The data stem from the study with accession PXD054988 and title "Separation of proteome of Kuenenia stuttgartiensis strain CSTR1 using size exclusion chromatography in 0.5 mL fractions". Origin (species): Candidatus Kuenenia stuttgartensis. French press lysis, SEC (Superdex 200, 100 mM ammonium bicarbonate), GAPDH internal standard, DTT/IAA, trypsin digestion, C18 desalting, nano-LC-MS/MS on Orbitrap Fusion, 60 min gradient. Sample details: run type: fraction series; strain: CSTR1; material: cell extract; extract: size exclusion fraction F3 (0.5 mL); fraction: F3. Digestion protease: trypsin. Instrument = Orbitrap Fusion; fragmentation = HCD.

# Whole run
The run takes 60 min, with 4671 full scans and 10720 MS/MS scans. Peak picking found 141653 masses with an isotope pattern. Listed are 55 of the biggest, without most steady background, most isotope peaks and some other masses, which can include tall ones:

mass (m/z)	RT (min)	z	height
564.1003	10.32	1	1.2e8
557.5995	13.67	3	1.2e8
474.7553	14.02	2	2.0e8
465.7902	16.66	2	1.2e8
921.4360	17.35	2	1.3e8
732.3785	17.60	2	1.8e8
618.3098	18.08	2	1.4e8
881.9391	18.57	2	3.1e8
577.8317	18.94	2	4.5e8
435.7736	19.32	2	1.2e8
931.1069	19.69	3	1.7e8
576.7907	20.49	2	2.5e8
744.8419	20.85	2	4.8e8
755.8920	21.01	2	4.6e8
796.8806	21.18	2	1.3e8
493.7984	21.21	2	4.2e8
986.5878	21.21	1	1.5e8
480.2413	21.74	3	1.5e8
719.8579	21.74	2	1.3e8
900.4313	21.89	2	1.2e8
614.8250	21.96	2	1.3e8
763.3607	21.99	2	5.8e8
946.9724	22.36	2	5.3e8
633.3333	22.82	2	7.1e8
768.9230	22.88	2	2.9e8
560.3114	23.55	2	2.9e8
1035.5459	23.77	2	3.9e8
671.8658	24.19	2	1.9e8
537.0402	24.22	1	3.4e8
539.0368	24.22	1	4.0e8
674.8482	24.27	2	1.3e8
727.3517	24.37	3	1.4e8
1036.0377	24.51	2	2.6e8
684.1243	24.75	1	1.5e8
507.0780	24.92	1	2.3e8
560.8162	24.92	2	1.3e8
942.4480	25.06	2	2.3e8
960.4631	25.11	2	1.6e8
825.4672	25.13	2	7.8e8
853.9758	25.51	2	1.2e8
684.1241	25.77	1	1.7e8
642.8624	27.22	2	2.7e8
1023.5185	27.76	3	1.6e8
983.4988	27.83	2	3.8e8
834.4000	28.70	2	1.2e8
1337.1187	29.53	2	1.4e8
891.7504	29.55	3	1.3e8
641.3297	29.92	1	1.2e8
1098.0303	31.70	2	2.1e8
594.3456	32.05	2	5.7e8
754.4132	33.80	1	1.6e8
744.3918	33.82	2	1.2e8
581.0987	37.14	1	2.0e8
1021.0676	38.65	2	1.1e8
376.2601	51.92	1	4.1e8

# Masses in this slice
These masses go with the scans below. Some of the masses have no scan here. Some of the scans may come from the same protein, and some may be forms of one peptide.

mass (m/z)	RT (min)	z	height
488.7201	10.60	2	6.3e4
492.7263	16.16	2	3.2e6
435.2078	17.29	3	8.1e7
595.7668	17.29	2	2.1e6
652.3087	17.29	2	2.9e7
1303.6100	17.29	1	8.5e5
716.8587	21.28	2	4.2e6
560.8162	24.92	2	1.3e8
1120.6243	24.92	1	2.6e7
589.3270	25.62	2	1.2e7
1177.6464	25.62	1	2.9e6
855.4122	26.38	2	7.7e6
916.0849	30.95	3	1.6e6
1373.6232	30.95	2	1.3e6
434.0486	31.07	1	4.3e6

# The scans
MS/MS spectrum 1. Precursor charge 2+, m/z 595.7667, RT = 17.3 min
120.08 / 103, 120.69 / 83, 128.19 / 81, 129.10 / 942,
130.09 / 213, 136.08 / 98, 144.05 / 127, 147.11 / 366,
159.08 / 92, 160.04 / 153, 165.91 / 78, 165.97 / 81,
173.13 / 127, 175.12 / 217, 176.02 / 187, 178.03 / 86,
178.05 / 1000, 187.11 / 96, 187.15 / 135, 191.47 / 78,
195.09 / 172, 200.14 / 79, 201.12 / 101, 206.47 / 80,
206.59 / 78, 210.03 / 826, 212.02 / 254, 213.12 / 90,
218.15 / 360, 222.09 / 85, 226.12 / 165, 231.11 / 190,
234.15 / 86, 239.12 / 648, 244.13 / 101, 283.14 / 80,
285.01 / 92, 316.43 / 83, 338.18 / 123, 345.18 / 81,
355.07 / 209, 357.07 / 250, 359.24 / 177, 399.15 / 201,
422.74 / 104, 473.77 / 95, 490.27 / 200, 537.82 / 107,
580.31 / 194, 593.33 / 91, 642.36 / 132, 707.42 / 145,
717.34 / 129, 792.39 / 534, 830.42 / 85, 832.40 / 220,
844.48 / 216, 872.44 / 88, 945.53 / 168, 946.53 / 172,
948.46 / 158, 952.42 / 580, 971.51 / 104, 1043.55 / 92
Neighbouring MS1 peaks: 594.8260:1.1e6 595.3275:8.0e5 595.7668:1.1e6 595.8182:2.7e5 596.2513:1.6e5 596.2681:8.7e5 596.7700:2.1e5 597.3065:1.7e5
Ion assignments: 175.12 -> y1 +R, 338.18 -> y2 +Y, 580.31 -> y4 +LE, 792.39 -> y6 +PD, 952.42 -> y7 +C[Carbamidomethyl], 239.12 -> b2 +TH, 399.15 -> b3 +C[Carbamidomethyl], 136.08 -> imm(Y)
Ranked matches:
* THC[Carbamidomethyl]PDLEYR (confidence 0.98)
From: Glutamate synthase (NADPH) large chain (KsCSTR_24380, Q1Q3W5, Kuenenia stuttgartiensis)

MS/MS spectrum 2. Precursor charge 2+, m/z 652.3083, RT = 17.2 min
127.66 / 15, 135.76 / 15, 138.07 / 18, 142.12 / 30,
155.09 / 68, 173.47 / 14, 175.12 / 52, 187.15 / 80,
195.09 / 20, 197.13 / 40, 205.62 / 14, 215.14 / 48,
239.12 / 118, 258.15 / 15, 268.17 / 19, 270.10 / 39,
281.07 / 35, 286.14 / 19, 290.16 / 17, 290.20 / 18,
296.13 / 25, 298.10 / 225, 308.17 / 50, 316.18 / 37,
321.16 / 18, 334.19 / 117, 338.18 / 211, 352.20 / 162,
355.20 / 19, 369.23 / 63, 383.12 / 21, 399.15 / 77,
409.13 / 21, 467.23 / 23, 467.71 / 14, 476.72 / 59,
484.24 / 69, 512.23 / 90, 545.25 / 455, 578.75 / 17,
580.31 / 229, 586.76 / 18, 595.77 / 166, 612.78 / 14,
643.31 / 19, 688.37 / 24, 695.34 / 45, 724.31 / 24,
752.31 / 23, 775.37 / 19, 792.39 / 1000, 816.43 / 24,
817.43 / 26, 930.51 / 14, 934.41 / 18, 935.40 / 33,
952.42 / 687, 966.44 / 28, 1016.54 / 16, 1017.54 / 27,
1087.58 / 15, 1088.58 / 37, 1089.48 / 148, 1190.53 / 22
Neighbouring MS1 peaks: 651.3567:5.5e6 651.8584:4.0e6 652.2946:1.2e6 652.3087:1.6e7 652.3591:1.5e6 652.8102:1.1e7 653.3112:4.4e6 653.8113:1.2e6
Relative to scan 1, the neutral mass is about 113.08 Da heavier. The two peak together, so the shorter may have broken off the longer in the ion source. Recurring here: scan 1's y1, y2, y4, y6 and y7. Moved by the same mass: scan 1's b2 to 352.20 (b3 here), b3 to 512.23 (b4 here).
Ion assignments: 175.12 -> y1 +R, 338.18 -> y2 +Y, 467.23 -> y3 +E, 580.31 -> y4 +L, 695.34 -> y5 +D, 792.39 -> y6 +P, 952.42 -> y7 +C[Carbamidomethyl], 476.72 -> y7++, 1089.48 -> y8 +H, 545.25 -> y8++, 1190.53 -> y9 +T, 595.77 -> y9++, 215.14 -> b2 +IT, 352.20 -> b3 +H, 512.23 -> b4 +C[Carbamidomethyl], 724.31 -> b6 +PD, 966.44 -> b8 +LE, 321.16 -> y2-NH3, 775.37 -> y6-NH3, 934.41 -> y7-H2O, 935.40 -> y7-NH3, 467.71 -> y7-H2O++, 586.76 -> y9-H2O++, 197.13 -> b2-H2O, 334.19 -> b3-H2O, 187.15 -> a2, 484.24 -> a4, 643.31 -> precursor-H2O++, 239.12 -> int(TH), 270.10 -> int(HC[Carbamidomethyl]-CO), 298.10 -> int(HC[Carbamidomethyl]), 399.15 -> int(THC[Carbamidomethyl])
Ranked matches:
* ITHC[Carbamidomethyl]PDLEYR (confidence 0.99)
From: Glutamate synthase (NADPH) large chain (KsCSTR_24380, Q1Q3W5, Kuenenia stuttgartiensis)

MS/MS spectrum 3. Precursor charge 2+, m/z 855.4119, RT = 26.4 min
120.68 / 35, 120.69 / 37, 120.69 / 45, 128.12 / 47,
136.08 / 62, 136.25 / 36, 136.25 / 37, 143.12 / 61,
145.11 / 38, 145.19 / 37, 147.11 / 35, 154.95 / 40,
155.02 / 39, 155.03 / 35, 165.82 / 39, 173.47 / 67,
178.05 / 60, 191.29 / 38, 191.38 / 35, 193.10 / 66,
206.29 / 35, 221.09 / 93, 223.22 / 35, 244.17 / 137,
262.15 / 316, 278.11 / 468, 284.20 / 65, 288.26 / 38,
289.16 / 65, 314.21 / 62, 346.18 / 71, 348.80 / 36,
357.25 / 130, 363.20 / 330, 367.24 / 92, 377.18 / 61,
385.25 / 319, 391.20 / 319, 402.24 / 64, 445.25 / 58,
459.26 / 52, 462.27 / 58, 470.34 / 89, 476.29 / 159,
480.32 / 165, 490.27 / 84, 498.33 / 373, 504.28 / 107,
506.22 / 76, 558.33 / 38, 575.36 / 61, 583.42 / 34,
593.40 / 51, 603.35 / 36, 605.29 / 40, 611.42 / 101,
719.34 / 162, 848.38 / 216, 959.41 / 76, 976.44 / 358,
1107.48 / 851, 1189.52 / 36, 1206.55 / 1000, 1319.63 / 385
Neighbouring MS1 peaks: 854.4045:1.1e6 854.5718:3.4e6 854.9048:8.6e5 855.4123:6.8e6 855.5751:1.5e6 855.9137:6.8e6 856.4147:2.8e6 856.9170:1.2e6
Ion assignments: 262.15 -> y2 +SR, 377.18 -> y3 +D, 506.22 -> y4 +E, 605.29 -> y5 +V, 719.34 -> y6 +N, 848.38 -> y7 +E, 976.44 -> y8 +Q, 1107.48 -> y9 +M, 1206.55 -> y10 +V, 1319.63 -> y11 +I, 221.09 -> b2 +GY, 278.11 -> b3 +G, 391.20 -> b4 +L, 504.28 -> b5 +I, 603.35 -> b6 +V, 959.41 -> y8-NH3, 1189.52 -> y10-NH3, 193.10 -> a2, 363.20 -> a4, 476.29 -> a5, 575.36 -> a6, 284.20 -> int(GLI), 136.08 -> imm(Y)
Ranked matches:
* GYGLIVMQENVEDSR (confidence 0.99)
From: Glutamate synthase (NADPH) large chain (KsCSTR_24380, Q1Q3W5, Kuenenia stuttgartiensis)

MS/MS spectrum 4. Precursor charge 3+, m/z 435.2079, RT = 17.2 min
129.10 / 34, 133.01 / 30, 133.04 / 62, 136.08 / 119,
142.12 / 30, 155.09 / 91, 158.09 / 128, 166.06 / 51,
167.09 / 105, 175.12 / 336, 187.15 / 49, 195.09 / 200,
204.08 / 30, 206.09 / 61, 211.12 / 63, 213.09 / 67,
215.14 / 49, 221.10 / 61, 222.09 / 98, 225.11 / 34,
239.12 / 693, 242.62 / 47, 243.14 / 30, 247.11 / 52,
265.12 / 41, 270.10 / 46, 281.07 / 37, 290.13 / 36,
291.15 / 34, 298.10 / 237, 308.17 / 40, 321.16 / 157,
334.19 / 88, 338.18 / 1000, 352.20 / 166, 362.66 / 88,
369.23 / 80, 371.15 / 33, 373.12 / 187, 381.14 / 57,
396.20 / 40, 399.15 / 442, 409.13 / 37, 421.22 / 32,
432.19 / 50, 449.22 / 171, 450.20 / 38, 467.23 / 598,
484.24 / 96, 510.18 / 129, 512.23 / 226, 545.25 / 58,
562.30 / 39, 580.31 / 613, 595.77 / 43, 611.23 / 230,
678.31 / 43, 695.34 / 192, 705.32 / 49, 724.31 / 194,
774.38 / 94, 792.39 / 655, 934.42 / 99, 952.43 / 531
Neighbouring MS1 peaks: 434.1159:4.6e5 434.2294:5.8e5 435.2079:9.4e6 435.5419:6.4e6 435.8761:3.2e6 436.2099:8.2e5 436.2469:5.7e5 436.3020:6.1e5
Same neutral mass as scan 2, in a different charge state and at about the same time. Recurring here: scan 2's y2, y3, y4, y5, y6, y7, y8++ and y9++.
Ion assignments: 175.12 -> y1 +R, 338.18 -> y2 +Y, 467.23 -> y3 +E, 580.31 -> y4 +L, 695.34 -> y5 +D, 792.39 -> y6 +P, 952.43 -> y7 +C[Carbamidomethyl], 545.25 -> y8++ +H, 595.77 -> y9++ +T, 215.14 -> b2 +IT, 352.20 -> b3 +H, 512.23 -> b4 +C[Carbamidomethyl], 724.31 -> b6 +PD, 362.66 -> b6++, 158.09 -> y1-NH3, 321.16 -> y2-NH3, 449.22 -> y3-H2O, 450.20 -> y3-NH3, 225.11 -> y3-H2O++, 562.30 -> y4-H2O, 678.31 -> y5-NH3, 774.38 -> y6-H2O, 934.42 -> y7-H2O, 334.19 -> b3-H2O, 187.15 -> a2, 484.24 -> a4, 211.12 -> int(TH-CO), 213.09 -> int(PD), 221.10 -> int(TH-H2O), 239.12 -> int(TH), 243.14 -> int(LE), 270.10 -> int(HC[Carbamidomethyl]-CO), 298.10 -> int(HC[Carbamidomethyl]), 373.12 -> int(C[Carbamidomethyl]PD), 381.14 -> int(THC[Carbamidomethyl]-H2O), 399.15 -> int(THC[Carbamidomethyl]), 510.18 -> int(HC[Carbamidomethyl]PD), 133.04 -> imm(C(cam)), 136.08 -> imm(Y)
Ranked matches:
* ITHC[Carbamidomethyl]PDLEYR (confidence 0.99)
From: Glutamate synthase (NADPH) large chain (KsCSTR_24380, Q1Q3W5, Kuenenia stuttgartiensis)

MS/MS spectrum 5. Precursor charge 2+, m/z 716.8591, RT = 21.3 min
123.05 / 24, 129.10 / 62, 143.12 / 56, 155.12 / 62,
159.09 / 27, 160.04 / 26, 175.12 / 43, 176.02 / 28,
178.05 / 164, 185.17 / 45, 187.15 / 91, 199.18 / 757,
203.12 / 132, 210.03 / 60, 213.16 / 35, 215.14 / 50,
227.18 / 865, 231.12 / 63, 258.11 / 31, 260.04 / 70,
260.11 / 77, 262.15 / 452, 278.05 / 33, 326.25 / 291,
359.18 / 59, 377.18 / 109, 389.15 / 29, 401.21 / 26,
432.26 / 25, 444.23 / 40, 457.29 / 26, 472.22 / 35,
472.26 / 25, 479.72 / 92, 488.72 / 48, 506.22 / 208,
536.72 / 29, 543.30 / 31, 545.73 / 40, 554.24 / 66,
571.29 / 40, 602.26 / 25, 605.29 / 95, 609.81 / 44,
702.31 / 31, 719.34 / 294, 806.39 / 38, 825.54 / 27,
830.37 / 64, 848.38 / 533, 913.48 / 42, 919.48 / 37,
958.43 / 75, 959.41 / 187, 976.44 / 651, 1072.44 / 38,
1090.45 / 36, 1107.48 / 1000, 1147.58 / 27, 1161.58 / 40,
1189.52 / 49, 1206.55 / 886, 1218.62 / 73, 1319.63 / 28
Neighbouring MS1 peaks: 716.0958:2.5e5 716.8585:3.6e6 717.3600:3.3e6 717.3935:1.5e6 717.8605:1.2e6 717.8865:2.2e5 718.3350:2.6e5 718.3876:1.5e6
Against scan 3, the neutral mass is about 277.11 Da lighter. Recurring here: scan 3's y4, y5, y6, y7, y8, y9, y10 and y11. Moved by the same mass: that scan's b5 to 227.18 (b2 here), b6 to 326.25 (b3 here).
Ion assignments: 175.12 -> y1 +R, 262.15 -> y2 +S, 377.18 -> y3 +D, 506.22 -> y4 +E, 605.29 -> y5 +V, 719.34 -> y6 +N, 848.38 -> y7 +E, 976.44 -> y8 +Q, 488.72 -> y8++, 1107.48 -> y9 +M, 554.24 -> y9++, 1206.55 -> y10 +V, 1319.63 -> y11 +I, 227.18 -> b2 +LI, 326.25 -> b3 +V, 457.29 -> b4 +M, 702.31 -> y6-NH3, 830.37 -> y7-H2O, 958.43 -> y8-H2O, 959.41 -> y8-NH3, 479.72 -> y8-H2O++, 1090.45 -> y9-NH3, 545.73 -> y9-NH3++, 1189.52 -> y10-NH3, 199.18 -> a2, 185.17 -> int(IV-CO), 203.12 -> int(VM-CO), 213.16 -> int(IV), 231.12 -> int(VM), 258.11 -> int(QE), 260.11 -> int(MQ), 359.18 -> int(VMQ), 389.15 -> int(MQE), 472.26 -> int(IVMQ)
Ranked matches:
* LIVMQENVEDSR (confidence 0.99)
From: Glutamate synthase (NADPH) large chain (KsCSTR_24380, Q1Q3W5, Kuenenia stuttgartiensis)

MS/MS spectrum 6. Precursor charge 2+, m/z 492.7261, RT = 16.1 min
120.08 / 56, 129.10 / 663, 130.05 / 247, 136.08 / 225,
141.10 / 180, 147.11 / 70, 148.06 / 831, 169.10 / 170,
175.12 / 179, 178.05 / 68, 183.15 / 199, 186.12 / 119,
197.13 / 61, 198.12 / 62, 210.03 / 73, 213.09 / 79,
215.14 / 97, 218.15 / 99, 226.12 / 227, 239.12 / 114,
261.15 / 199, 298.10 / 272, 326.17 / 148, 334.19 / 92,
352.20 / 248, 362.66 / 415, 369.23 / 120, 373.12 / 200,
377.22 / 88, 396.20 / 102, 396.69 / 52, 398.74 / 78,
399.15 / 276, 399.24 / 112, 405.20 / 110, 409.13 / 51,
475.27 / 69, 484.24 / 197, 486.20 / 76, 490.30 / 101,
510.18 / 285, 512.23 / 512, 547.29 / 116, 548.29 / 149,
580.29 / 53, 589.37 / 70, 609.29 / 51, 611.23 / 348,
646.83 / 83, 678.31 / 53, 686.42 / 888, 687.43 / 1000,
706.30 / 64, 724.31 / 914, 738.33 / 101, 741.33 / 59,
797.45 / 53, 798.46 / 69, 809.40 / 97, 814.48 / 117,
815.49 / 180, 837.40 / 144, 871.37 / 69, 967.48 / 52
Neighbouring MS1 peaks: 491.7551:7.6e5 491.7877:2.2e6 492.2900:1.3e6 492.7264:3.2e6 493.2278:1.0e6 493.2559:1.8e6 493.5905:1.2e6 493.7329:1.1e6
Compared with scan 4, this peptide measures about 319.16 Da lighter. Shared peaks include that scan's b2, b3, b4, b6 and b6++. Moved by the same mass: that scan's y3 to 148.06 (y1 here), y4 to 261.15 (y2 here).
Ion assignments: 148.06 -> y1 +E, 261.15 -> y2 +L, 871.37 -> y7, 215.14 -> b2 +IT, 352.20 -> b3 +H, 512.23 -> b4 +C[Carbamidomethyl], 609.29 -> b5 +P, 724.31 -> b6 +D, 362.66 -> b6++, 837.40 -> b7 +L, 130.05 -> y1-H2O, 197.13 -> b2-H2O, 334.19 -> b3-H2O, 706.30 -> b6-H2O, 484.24 -> a4, 809.40 -> a7, 326.17 -> int(PDL), 373.12 -> int(C[Carbamidomethyl]PD), 399.15 -> int(THC[Carbamidomethyl]), 486.20 -> int(C[Carbamidomethyl]PDL), 510.18 -> int(HC[Carbamidomethyl]PD)
Ranked matches:
* ITHC[Carbamidomethyl]PDLE (confidence 0.99)
From: Glutamate synthase (NADPH) large chain (KsCSTR_24380, Q1Q3W5, Kuenenia stuttgartiensis)

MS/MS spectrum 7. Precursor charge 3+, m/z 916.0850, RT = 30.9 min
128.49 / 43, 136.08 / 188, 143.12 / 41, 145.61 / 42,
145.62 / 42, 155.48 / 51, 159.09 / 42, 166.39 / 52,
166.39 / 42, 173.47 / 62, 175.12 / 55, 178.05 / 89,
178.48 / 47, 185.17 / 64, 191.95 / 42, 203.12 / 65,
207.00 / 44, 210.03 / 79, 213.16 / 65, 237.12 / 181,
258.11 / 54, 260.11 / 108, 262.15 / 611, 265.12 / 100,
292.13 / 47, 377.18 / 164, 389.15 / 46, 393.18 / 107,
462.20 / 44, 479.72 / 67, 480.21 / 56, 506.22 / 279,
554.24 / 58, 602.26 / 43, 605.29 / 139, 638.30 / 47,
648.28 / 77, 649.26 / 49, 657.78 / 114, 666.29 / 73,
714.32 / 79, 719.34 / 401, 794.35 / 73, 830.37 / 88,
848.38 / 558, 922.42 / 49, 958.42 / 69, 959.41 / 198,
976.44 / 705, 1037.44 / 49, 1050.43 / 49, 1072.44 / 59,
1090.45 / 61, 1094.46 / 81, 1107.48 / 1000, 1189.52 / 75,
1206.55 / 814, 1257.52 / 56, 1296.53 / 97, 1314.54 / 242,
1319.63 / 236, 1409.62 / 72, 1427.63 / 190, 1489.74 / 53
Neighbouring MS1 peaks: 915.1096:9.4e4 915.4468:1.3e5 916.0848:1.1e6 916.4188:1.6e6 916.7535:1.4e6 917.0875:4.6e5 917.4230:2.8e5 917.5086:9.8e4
Relative to scan 3, this peptide measures about 1036.42 Da heavier. Recurring here: that scan's y4, y5, y6, y7, y8, y9, y10 and y11. Shifted by that mass: that scan's b2 to 1257.52 (b10 here), b3 to 1314.54 (b11 here), b4 to 1427.63 (b12 here).
Ion assignments: 175.12 -> y1 +R, 262.15 -> y2 +S, 377.18 -> y3 +D, 506.22 -> y4 +E, 605.29 -> y5 +V, 719.34 -> y6 +N, 848.38 -> y7 +E, 976.44 -> y8 +Q, 1107.48 -> y9 +M, 554.24 -> y9++, 1206.55 -> y10 +V, 1319.63 -> y11 +I, 1489.74 -> y13 +GL, 265.12 -> b2 +TY, 393.18 -> b3 +Q, 480.21 -> b4 +S, 666.29 -> b5 +W, 794.35 -> b6 +Q, 922.42 -> b7 +Q, 1037.44 -> b8 +D, 1094.46 -> b9 +G, 1257.52 -> b10 +Y, 1314.54 -> b11 +G, 1427.63 -> b12 +L, 830.37 -> y7-H2O, 958.42 -> y8-H2O, 959.41 -> y8-NH3, 479.72 -> y8-H2O++, 1090.45 -> y9-NH3, 1189.52 -> y10-NH3, 462.20 -> b4-H2O, 648.28 -> b5-H2O, 649.26 -> b5-NH3, 1296.53 -> b11-H2O, 1409.62 -> b12-H2O, 237.12 -> a2, 638.30 -> a5, 185.17 -> int(IV-CO), 213.16 -> int(IV), 258.11 -> int(QE), 260.11 -> int(MQ), 292.13 -> int(YQ), 389.15 -> int(MQE), 136.08 -> imm(Y), 159.09 -> imm(W)
Ranked matches:
* TYQSWQQDGYGLIVMQENVEDSR (confidence 0.99)
From: Glutamate synthase (NADPH) large chain (KsCSTR_24380, Q1Q3W5, Kuenenia stuttgartiensis)

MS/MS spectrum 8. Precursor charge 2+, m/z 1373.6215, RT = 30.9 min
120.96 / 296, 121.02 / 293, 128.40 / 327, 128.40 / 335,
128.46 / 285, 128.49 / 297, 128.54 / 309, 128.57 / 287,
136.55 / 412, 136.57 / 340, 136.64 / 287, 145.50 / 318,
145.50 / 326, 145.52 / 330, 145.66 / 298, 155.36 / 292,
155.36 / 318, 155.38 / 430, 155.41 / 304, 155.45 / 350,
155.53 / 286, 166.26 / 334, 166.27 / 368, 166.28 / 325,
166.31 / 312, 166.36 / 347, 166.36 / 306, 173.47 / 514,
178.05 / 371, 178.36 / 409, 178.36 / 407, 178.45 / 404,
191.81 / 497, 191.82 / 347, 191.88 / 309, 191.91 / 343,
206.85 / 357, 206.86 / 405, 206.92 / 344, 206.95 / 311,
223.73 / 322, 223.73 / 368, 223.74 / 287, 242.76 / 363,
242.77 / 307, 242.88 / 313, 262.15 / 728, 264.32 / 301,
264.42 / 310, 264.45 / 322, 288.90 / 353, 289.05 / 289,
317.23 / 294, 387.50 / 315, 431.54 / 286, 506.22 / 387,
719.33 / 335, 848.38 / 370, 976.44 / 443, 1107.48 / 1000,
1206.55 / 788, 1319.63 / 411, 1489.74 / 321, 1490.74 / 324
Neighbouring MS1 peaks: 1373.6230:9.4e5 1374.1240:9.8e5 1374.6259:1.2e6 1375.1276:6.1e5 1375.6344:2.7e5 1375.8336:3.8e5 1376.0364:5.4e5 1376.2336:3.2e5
The same neutral mass as scan 7, in a different charge state and at about the same time. Recurring here: scan 7's y4, y6, y7, y8, y9, y10, y11 and y13.
Ion assignments: 262.15 -> y2 +SR, 506.22 -> y4 +ED, 719.33 -> y6 +NV, 848.38 -> y7 +E, 976.44 -> y8 +Q, 1107.48 -> y9 +M, 1206.55 -> y10 +V, 1319.63 -> y11 +I, 1489.74 -> y13 +GL, 1490.74 -> y13 isotope
Ranked matches:
* TYQSWQQDGYGLIVMQENVEDSR (confidence 0.90)
From: Glutamate synthase (NADPH) large chain (KsCSTR_24380, Q1Q3W5, Kuenenia stuttgartiensis)

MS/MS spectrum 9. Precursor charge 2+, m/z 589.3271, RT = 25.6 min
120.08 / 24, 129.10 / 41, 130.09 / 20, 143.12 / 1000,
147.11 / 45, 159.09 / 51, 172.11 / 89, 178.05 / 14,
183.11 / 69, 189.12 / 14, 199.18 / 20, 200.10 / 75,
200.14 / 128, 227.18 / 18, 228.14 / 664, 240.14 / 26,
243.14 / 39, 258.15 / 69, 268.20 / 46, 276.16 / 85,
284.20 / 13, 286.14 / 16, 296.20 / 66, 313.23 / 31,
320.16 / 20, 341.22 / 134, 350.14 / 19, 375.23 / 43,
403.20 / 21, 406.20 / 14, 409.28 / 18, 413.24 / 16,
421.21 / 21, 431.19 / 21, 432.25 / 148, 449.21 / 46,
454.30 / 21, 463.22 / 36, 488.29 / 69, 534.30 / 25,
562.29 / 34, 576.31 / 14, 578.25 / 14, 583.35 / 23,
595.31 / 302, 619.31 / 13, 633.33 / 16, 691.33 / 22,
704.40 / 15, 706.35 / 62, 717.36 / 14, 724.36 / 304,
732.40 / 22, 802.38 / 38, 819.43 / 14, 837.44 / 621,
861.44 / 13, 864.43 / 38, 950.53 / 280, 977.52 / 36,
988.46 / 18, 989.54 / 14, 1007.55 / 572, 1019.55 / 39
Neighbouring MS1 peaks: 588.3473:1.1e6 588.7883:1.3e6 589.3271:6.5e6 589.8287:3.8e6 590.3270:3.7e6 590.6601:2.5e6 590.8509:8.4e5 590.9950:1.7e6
Ion assignments: 147.11 -> y1 +K, 276.16 -> y2 +E, 375.23 -> y3 +V, 432.25 -> y4 +G, 595.31 -> y5 +Y, 724.36 -> y6 +E, 837.44 -> y7 +L, 950.53 -> y8 +I, 1007.55 -> y9 +G, 228.14 -> b2 +[Carbamidomethyl]-LG, 341.22 -> b3 +I, 454.30 -> b4 +L, 583.35 -> b5 +E, 129.10 -> y1-H2O, 130.09 -> y1-NH3, 258.15 -> y2-H2O, 706.35 -> y6-H2O, 819.43 -> y7-H2O, 989.54 -> y9-H2O, 143.12 -> a1, 200.14 -> a2, 313.23 -> a3, 199.18 -> int(IL-CO), 227.18 -> int(IL), 243.14 -> int(LE), 284.20 -> int(GIL), 286.14 -> int(GVE), 320.16 -> int(YGV), 350.14 -> int(EYG), 406.20 -> int(LEY), 413.24 -> int(GILE), 449.21 -> int(EYGV), 463.22 -> int(LEYG)
Ranked matches:
* [Carbamidomethyl]-LGILEYGVEK (confidence 0.85)
* other (confidence 0.15)
From: Glutamate synthase (NADPH) large chain (KsCSTR_24380, Q1Q3W5, Kuenenia stuttgartiensis)

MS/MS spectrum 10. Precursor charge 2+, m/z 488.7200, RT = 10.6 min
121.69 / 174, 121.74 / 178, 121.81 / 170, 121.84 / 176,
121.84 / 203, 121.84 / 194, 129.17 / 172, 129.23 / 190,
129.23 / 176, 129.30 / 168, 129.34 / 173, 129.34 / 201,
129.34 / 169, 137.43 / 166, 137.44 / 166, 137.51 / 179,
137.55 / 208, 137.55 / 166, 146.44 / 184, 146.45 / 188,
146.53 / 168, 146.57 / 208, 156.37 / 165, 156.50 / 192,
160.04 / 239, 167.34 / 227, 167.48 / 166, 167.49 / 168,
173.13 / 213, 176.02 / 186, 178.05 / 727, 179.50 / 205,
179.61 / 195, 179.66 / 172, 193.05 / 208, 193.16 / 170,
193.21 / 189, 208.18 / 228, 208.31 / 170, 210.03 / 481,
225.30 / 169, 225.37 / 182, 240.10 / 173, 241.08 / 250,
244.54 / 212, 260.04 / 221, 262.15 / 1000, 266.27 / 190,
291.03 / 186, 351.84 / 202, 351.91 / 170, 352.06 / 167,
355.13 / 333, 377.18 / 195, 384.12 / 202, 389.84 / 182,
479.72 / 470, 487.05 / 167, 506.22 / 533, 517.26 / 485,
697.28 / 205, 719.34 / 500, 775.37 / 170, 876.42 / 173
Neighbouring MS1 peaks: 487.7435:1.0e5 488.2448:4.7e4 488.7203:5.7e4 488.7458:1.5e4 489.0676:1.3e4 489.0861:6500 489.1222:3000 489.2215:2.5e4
Compared with scan 5, this peptide measures about 456.28 Da lighter. The peaks in common include that scan's y2, y3, y4 and y6.
Ion assignments: 262.15 -> y2 +SR, 377.18 -> y3 +D, 506.22 -> y4 +E, 719.34 -> y6 +NV, 240.10 -> b2-H2O, 241.08 -> b2-NH3, 355.13 -> b3-NH3, 697.28 -> b6-H2O, 479.72 -> precursor-H2O++
Ranked matches:
* QENVEDSR (confidence 0.98)
From: Glutamate synthase (NADPH) large chain (KsCSTR_24380, Q1Q3W5, Kuenenia stuttgartiensis)

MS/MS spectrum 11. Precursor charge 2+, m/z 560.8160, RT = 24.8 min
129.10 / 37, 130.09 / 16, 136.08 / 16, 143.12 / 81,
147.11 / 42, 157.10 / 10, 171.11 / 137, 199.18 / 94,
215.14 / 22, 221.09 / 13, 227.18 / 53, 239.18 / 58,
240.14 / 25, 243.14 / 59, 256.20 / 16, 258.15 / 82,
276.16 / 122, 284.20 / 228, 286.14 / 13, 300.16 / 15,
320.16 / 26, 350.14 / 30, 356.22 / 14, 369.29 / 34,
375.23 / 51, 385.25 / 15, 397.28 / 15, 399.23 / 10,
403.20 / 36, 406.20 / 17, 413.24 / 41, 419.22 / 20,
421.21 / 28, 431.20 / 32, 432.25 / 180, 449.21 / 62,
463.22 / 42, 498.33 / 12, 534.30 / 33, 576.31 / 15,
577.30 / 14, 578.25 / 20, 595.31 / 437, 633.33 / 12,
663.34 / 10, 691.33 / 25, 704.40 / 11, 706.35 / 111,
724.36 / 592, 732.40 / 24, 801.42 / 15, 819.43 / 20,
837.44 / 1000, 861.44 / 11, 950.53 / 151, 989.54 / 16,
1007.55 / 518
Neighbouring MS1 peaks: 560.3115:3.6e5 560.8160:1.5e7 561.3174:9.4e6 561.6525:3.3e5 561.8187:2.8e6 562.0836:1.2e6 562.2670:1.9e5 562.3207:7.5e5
Relative to scan 9, the neutral mass is about 57.02 Da lighter. Recurring here: scan 9's y2, y3, y4, y5, y6, y7, y8 and y9. Moved by the same mass: scan 9's b2 to 171.11, b3 to 284.20, b4 to 397.28.
Ion assignments: 147.11 -> y1 +K, 276.16 -> y2 +E, 375.23 -> y3 +V, 432.25 -> y4 +G, 595.31 -> y5 +Y, 724.36 -> y6 +E, 837.44 -> y7 +L, 419.22 -> y7++, 950.53 -> y8 +I, 1007.55 -> y9 +G, 171.11 -> b2 +LG, 284.20 -> b3 +I, 397.28 -> b4 +L, 129.10 -> y1-H2O, 130.09 -> y1-NH3, 258.15 -> y2-H2O, 577.30 -> y5-H2O, 706.35 -> y6-H2O, 819.43 -> y7-H2O, 989.54 -> y9-H2O, 143.12 -> a2, 256.20 -> a3, 369.29 -> a4, 157.10 -> int(GV), 199.18 -> int(IL-CO), 215.14 -> int(LE-CO), 221.09 -> int(YG), 227.18 -> int(IL), 243.14 -> int(LE), 286.14 -> int(GVE), 320.16 -> int(YGV), 350.14 -> int(EYG), 356.22 -> int(ILE), 406.20 -> int(LEY), 413.24 -> int(GILE), 449.21 -> int(EYGV), 463.22 -> int(LEYG), 136.08 -> imm(Y)
Ranked matches:
* LGILEYGVEK (confidence 0.99)
From: Glutamate synthase (NADPH) large chain (KsCSTR_24380, Q1Q3W5, Kuenenia stuttgartiensis)

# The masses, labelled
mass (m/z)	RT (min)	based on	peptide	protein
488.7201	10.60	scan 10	QENVEDSR	Glutamate synthase (NADPH) large chain (Q1Q3W5)
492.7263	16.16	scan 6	ITHC[Carbamidomethyl]PDLE	Glutamate synthase (NADPH) large chain (Q1Q3W5)
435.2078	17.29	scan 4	ITHC[Carbamidomethyl]PDLEYR	Glutamate synthase (NADPH) large chain (Q1Q3W5)
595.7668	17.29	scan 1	THC[Carbamidomethyl]PDLEYR	Glutamate synthase (NADPH) large chain (Q1Q3W5)
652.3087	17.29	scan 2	ITHC[Carbamidomethyl]PDLEYR	Glutamate synthase (NADPH) large chain (Q1Q3W5)
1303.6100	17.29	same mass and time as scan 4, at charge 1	ITHC[Carbamidomethyl]PDLEYR	Glutamate synthase (NADPH) large chain (Q1Q3W5)
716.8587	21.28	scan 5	LIVMQENVEDSR	Glutamate synthase (NADPH) large chain (Q1Q3W5)
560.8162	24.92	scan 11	LGILEYGVEK	Glutamate synthase (NADPH) large chain (Q1Q3W5)
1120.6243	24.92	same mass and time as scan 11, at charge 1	LGILEYGVEK	Glutamate synthase (NADPH) large chain (Q1Q3W5)
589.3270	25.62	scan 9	[Carbamidomethyl]-LGILEYGVEK	Glutamate synthase (NADPH) large chain (Q1Q3W5)
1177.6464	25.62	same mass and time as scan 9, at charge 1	[Carbamidomethyl]-LGILEYGVEK	Glutamate synthase (NADPH) large chain (Q1Q3W5)
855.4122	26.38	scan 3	GYGLIVMQENVEDSR	Glutamate synthase (NADPH) large chain (Q1Q3W5)
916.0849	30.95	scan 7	TYQSWQQDGYGLIVMQENVEDSR	Glutamate synthase (NADPH) large chain (Q1Q3W5)
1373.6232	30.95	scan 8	TYQSWQQDGYGLIVMQENVEDSR	Glutamate synthase (NADPH) large chain (Q1Q3W5)
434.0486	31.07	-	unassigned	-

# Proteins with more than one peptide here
- Scans 1, 2, 3, 4, 5, 6, 7, 8, 9, 10 and 11: 8 peptides of Glutamate synthase (NADPH) large chain (KsCSTR_24380, Q1Q3W5, Kuenenia stuttgartiensis). These scans cover residues 167-176 and 179-211 of its 579 residues.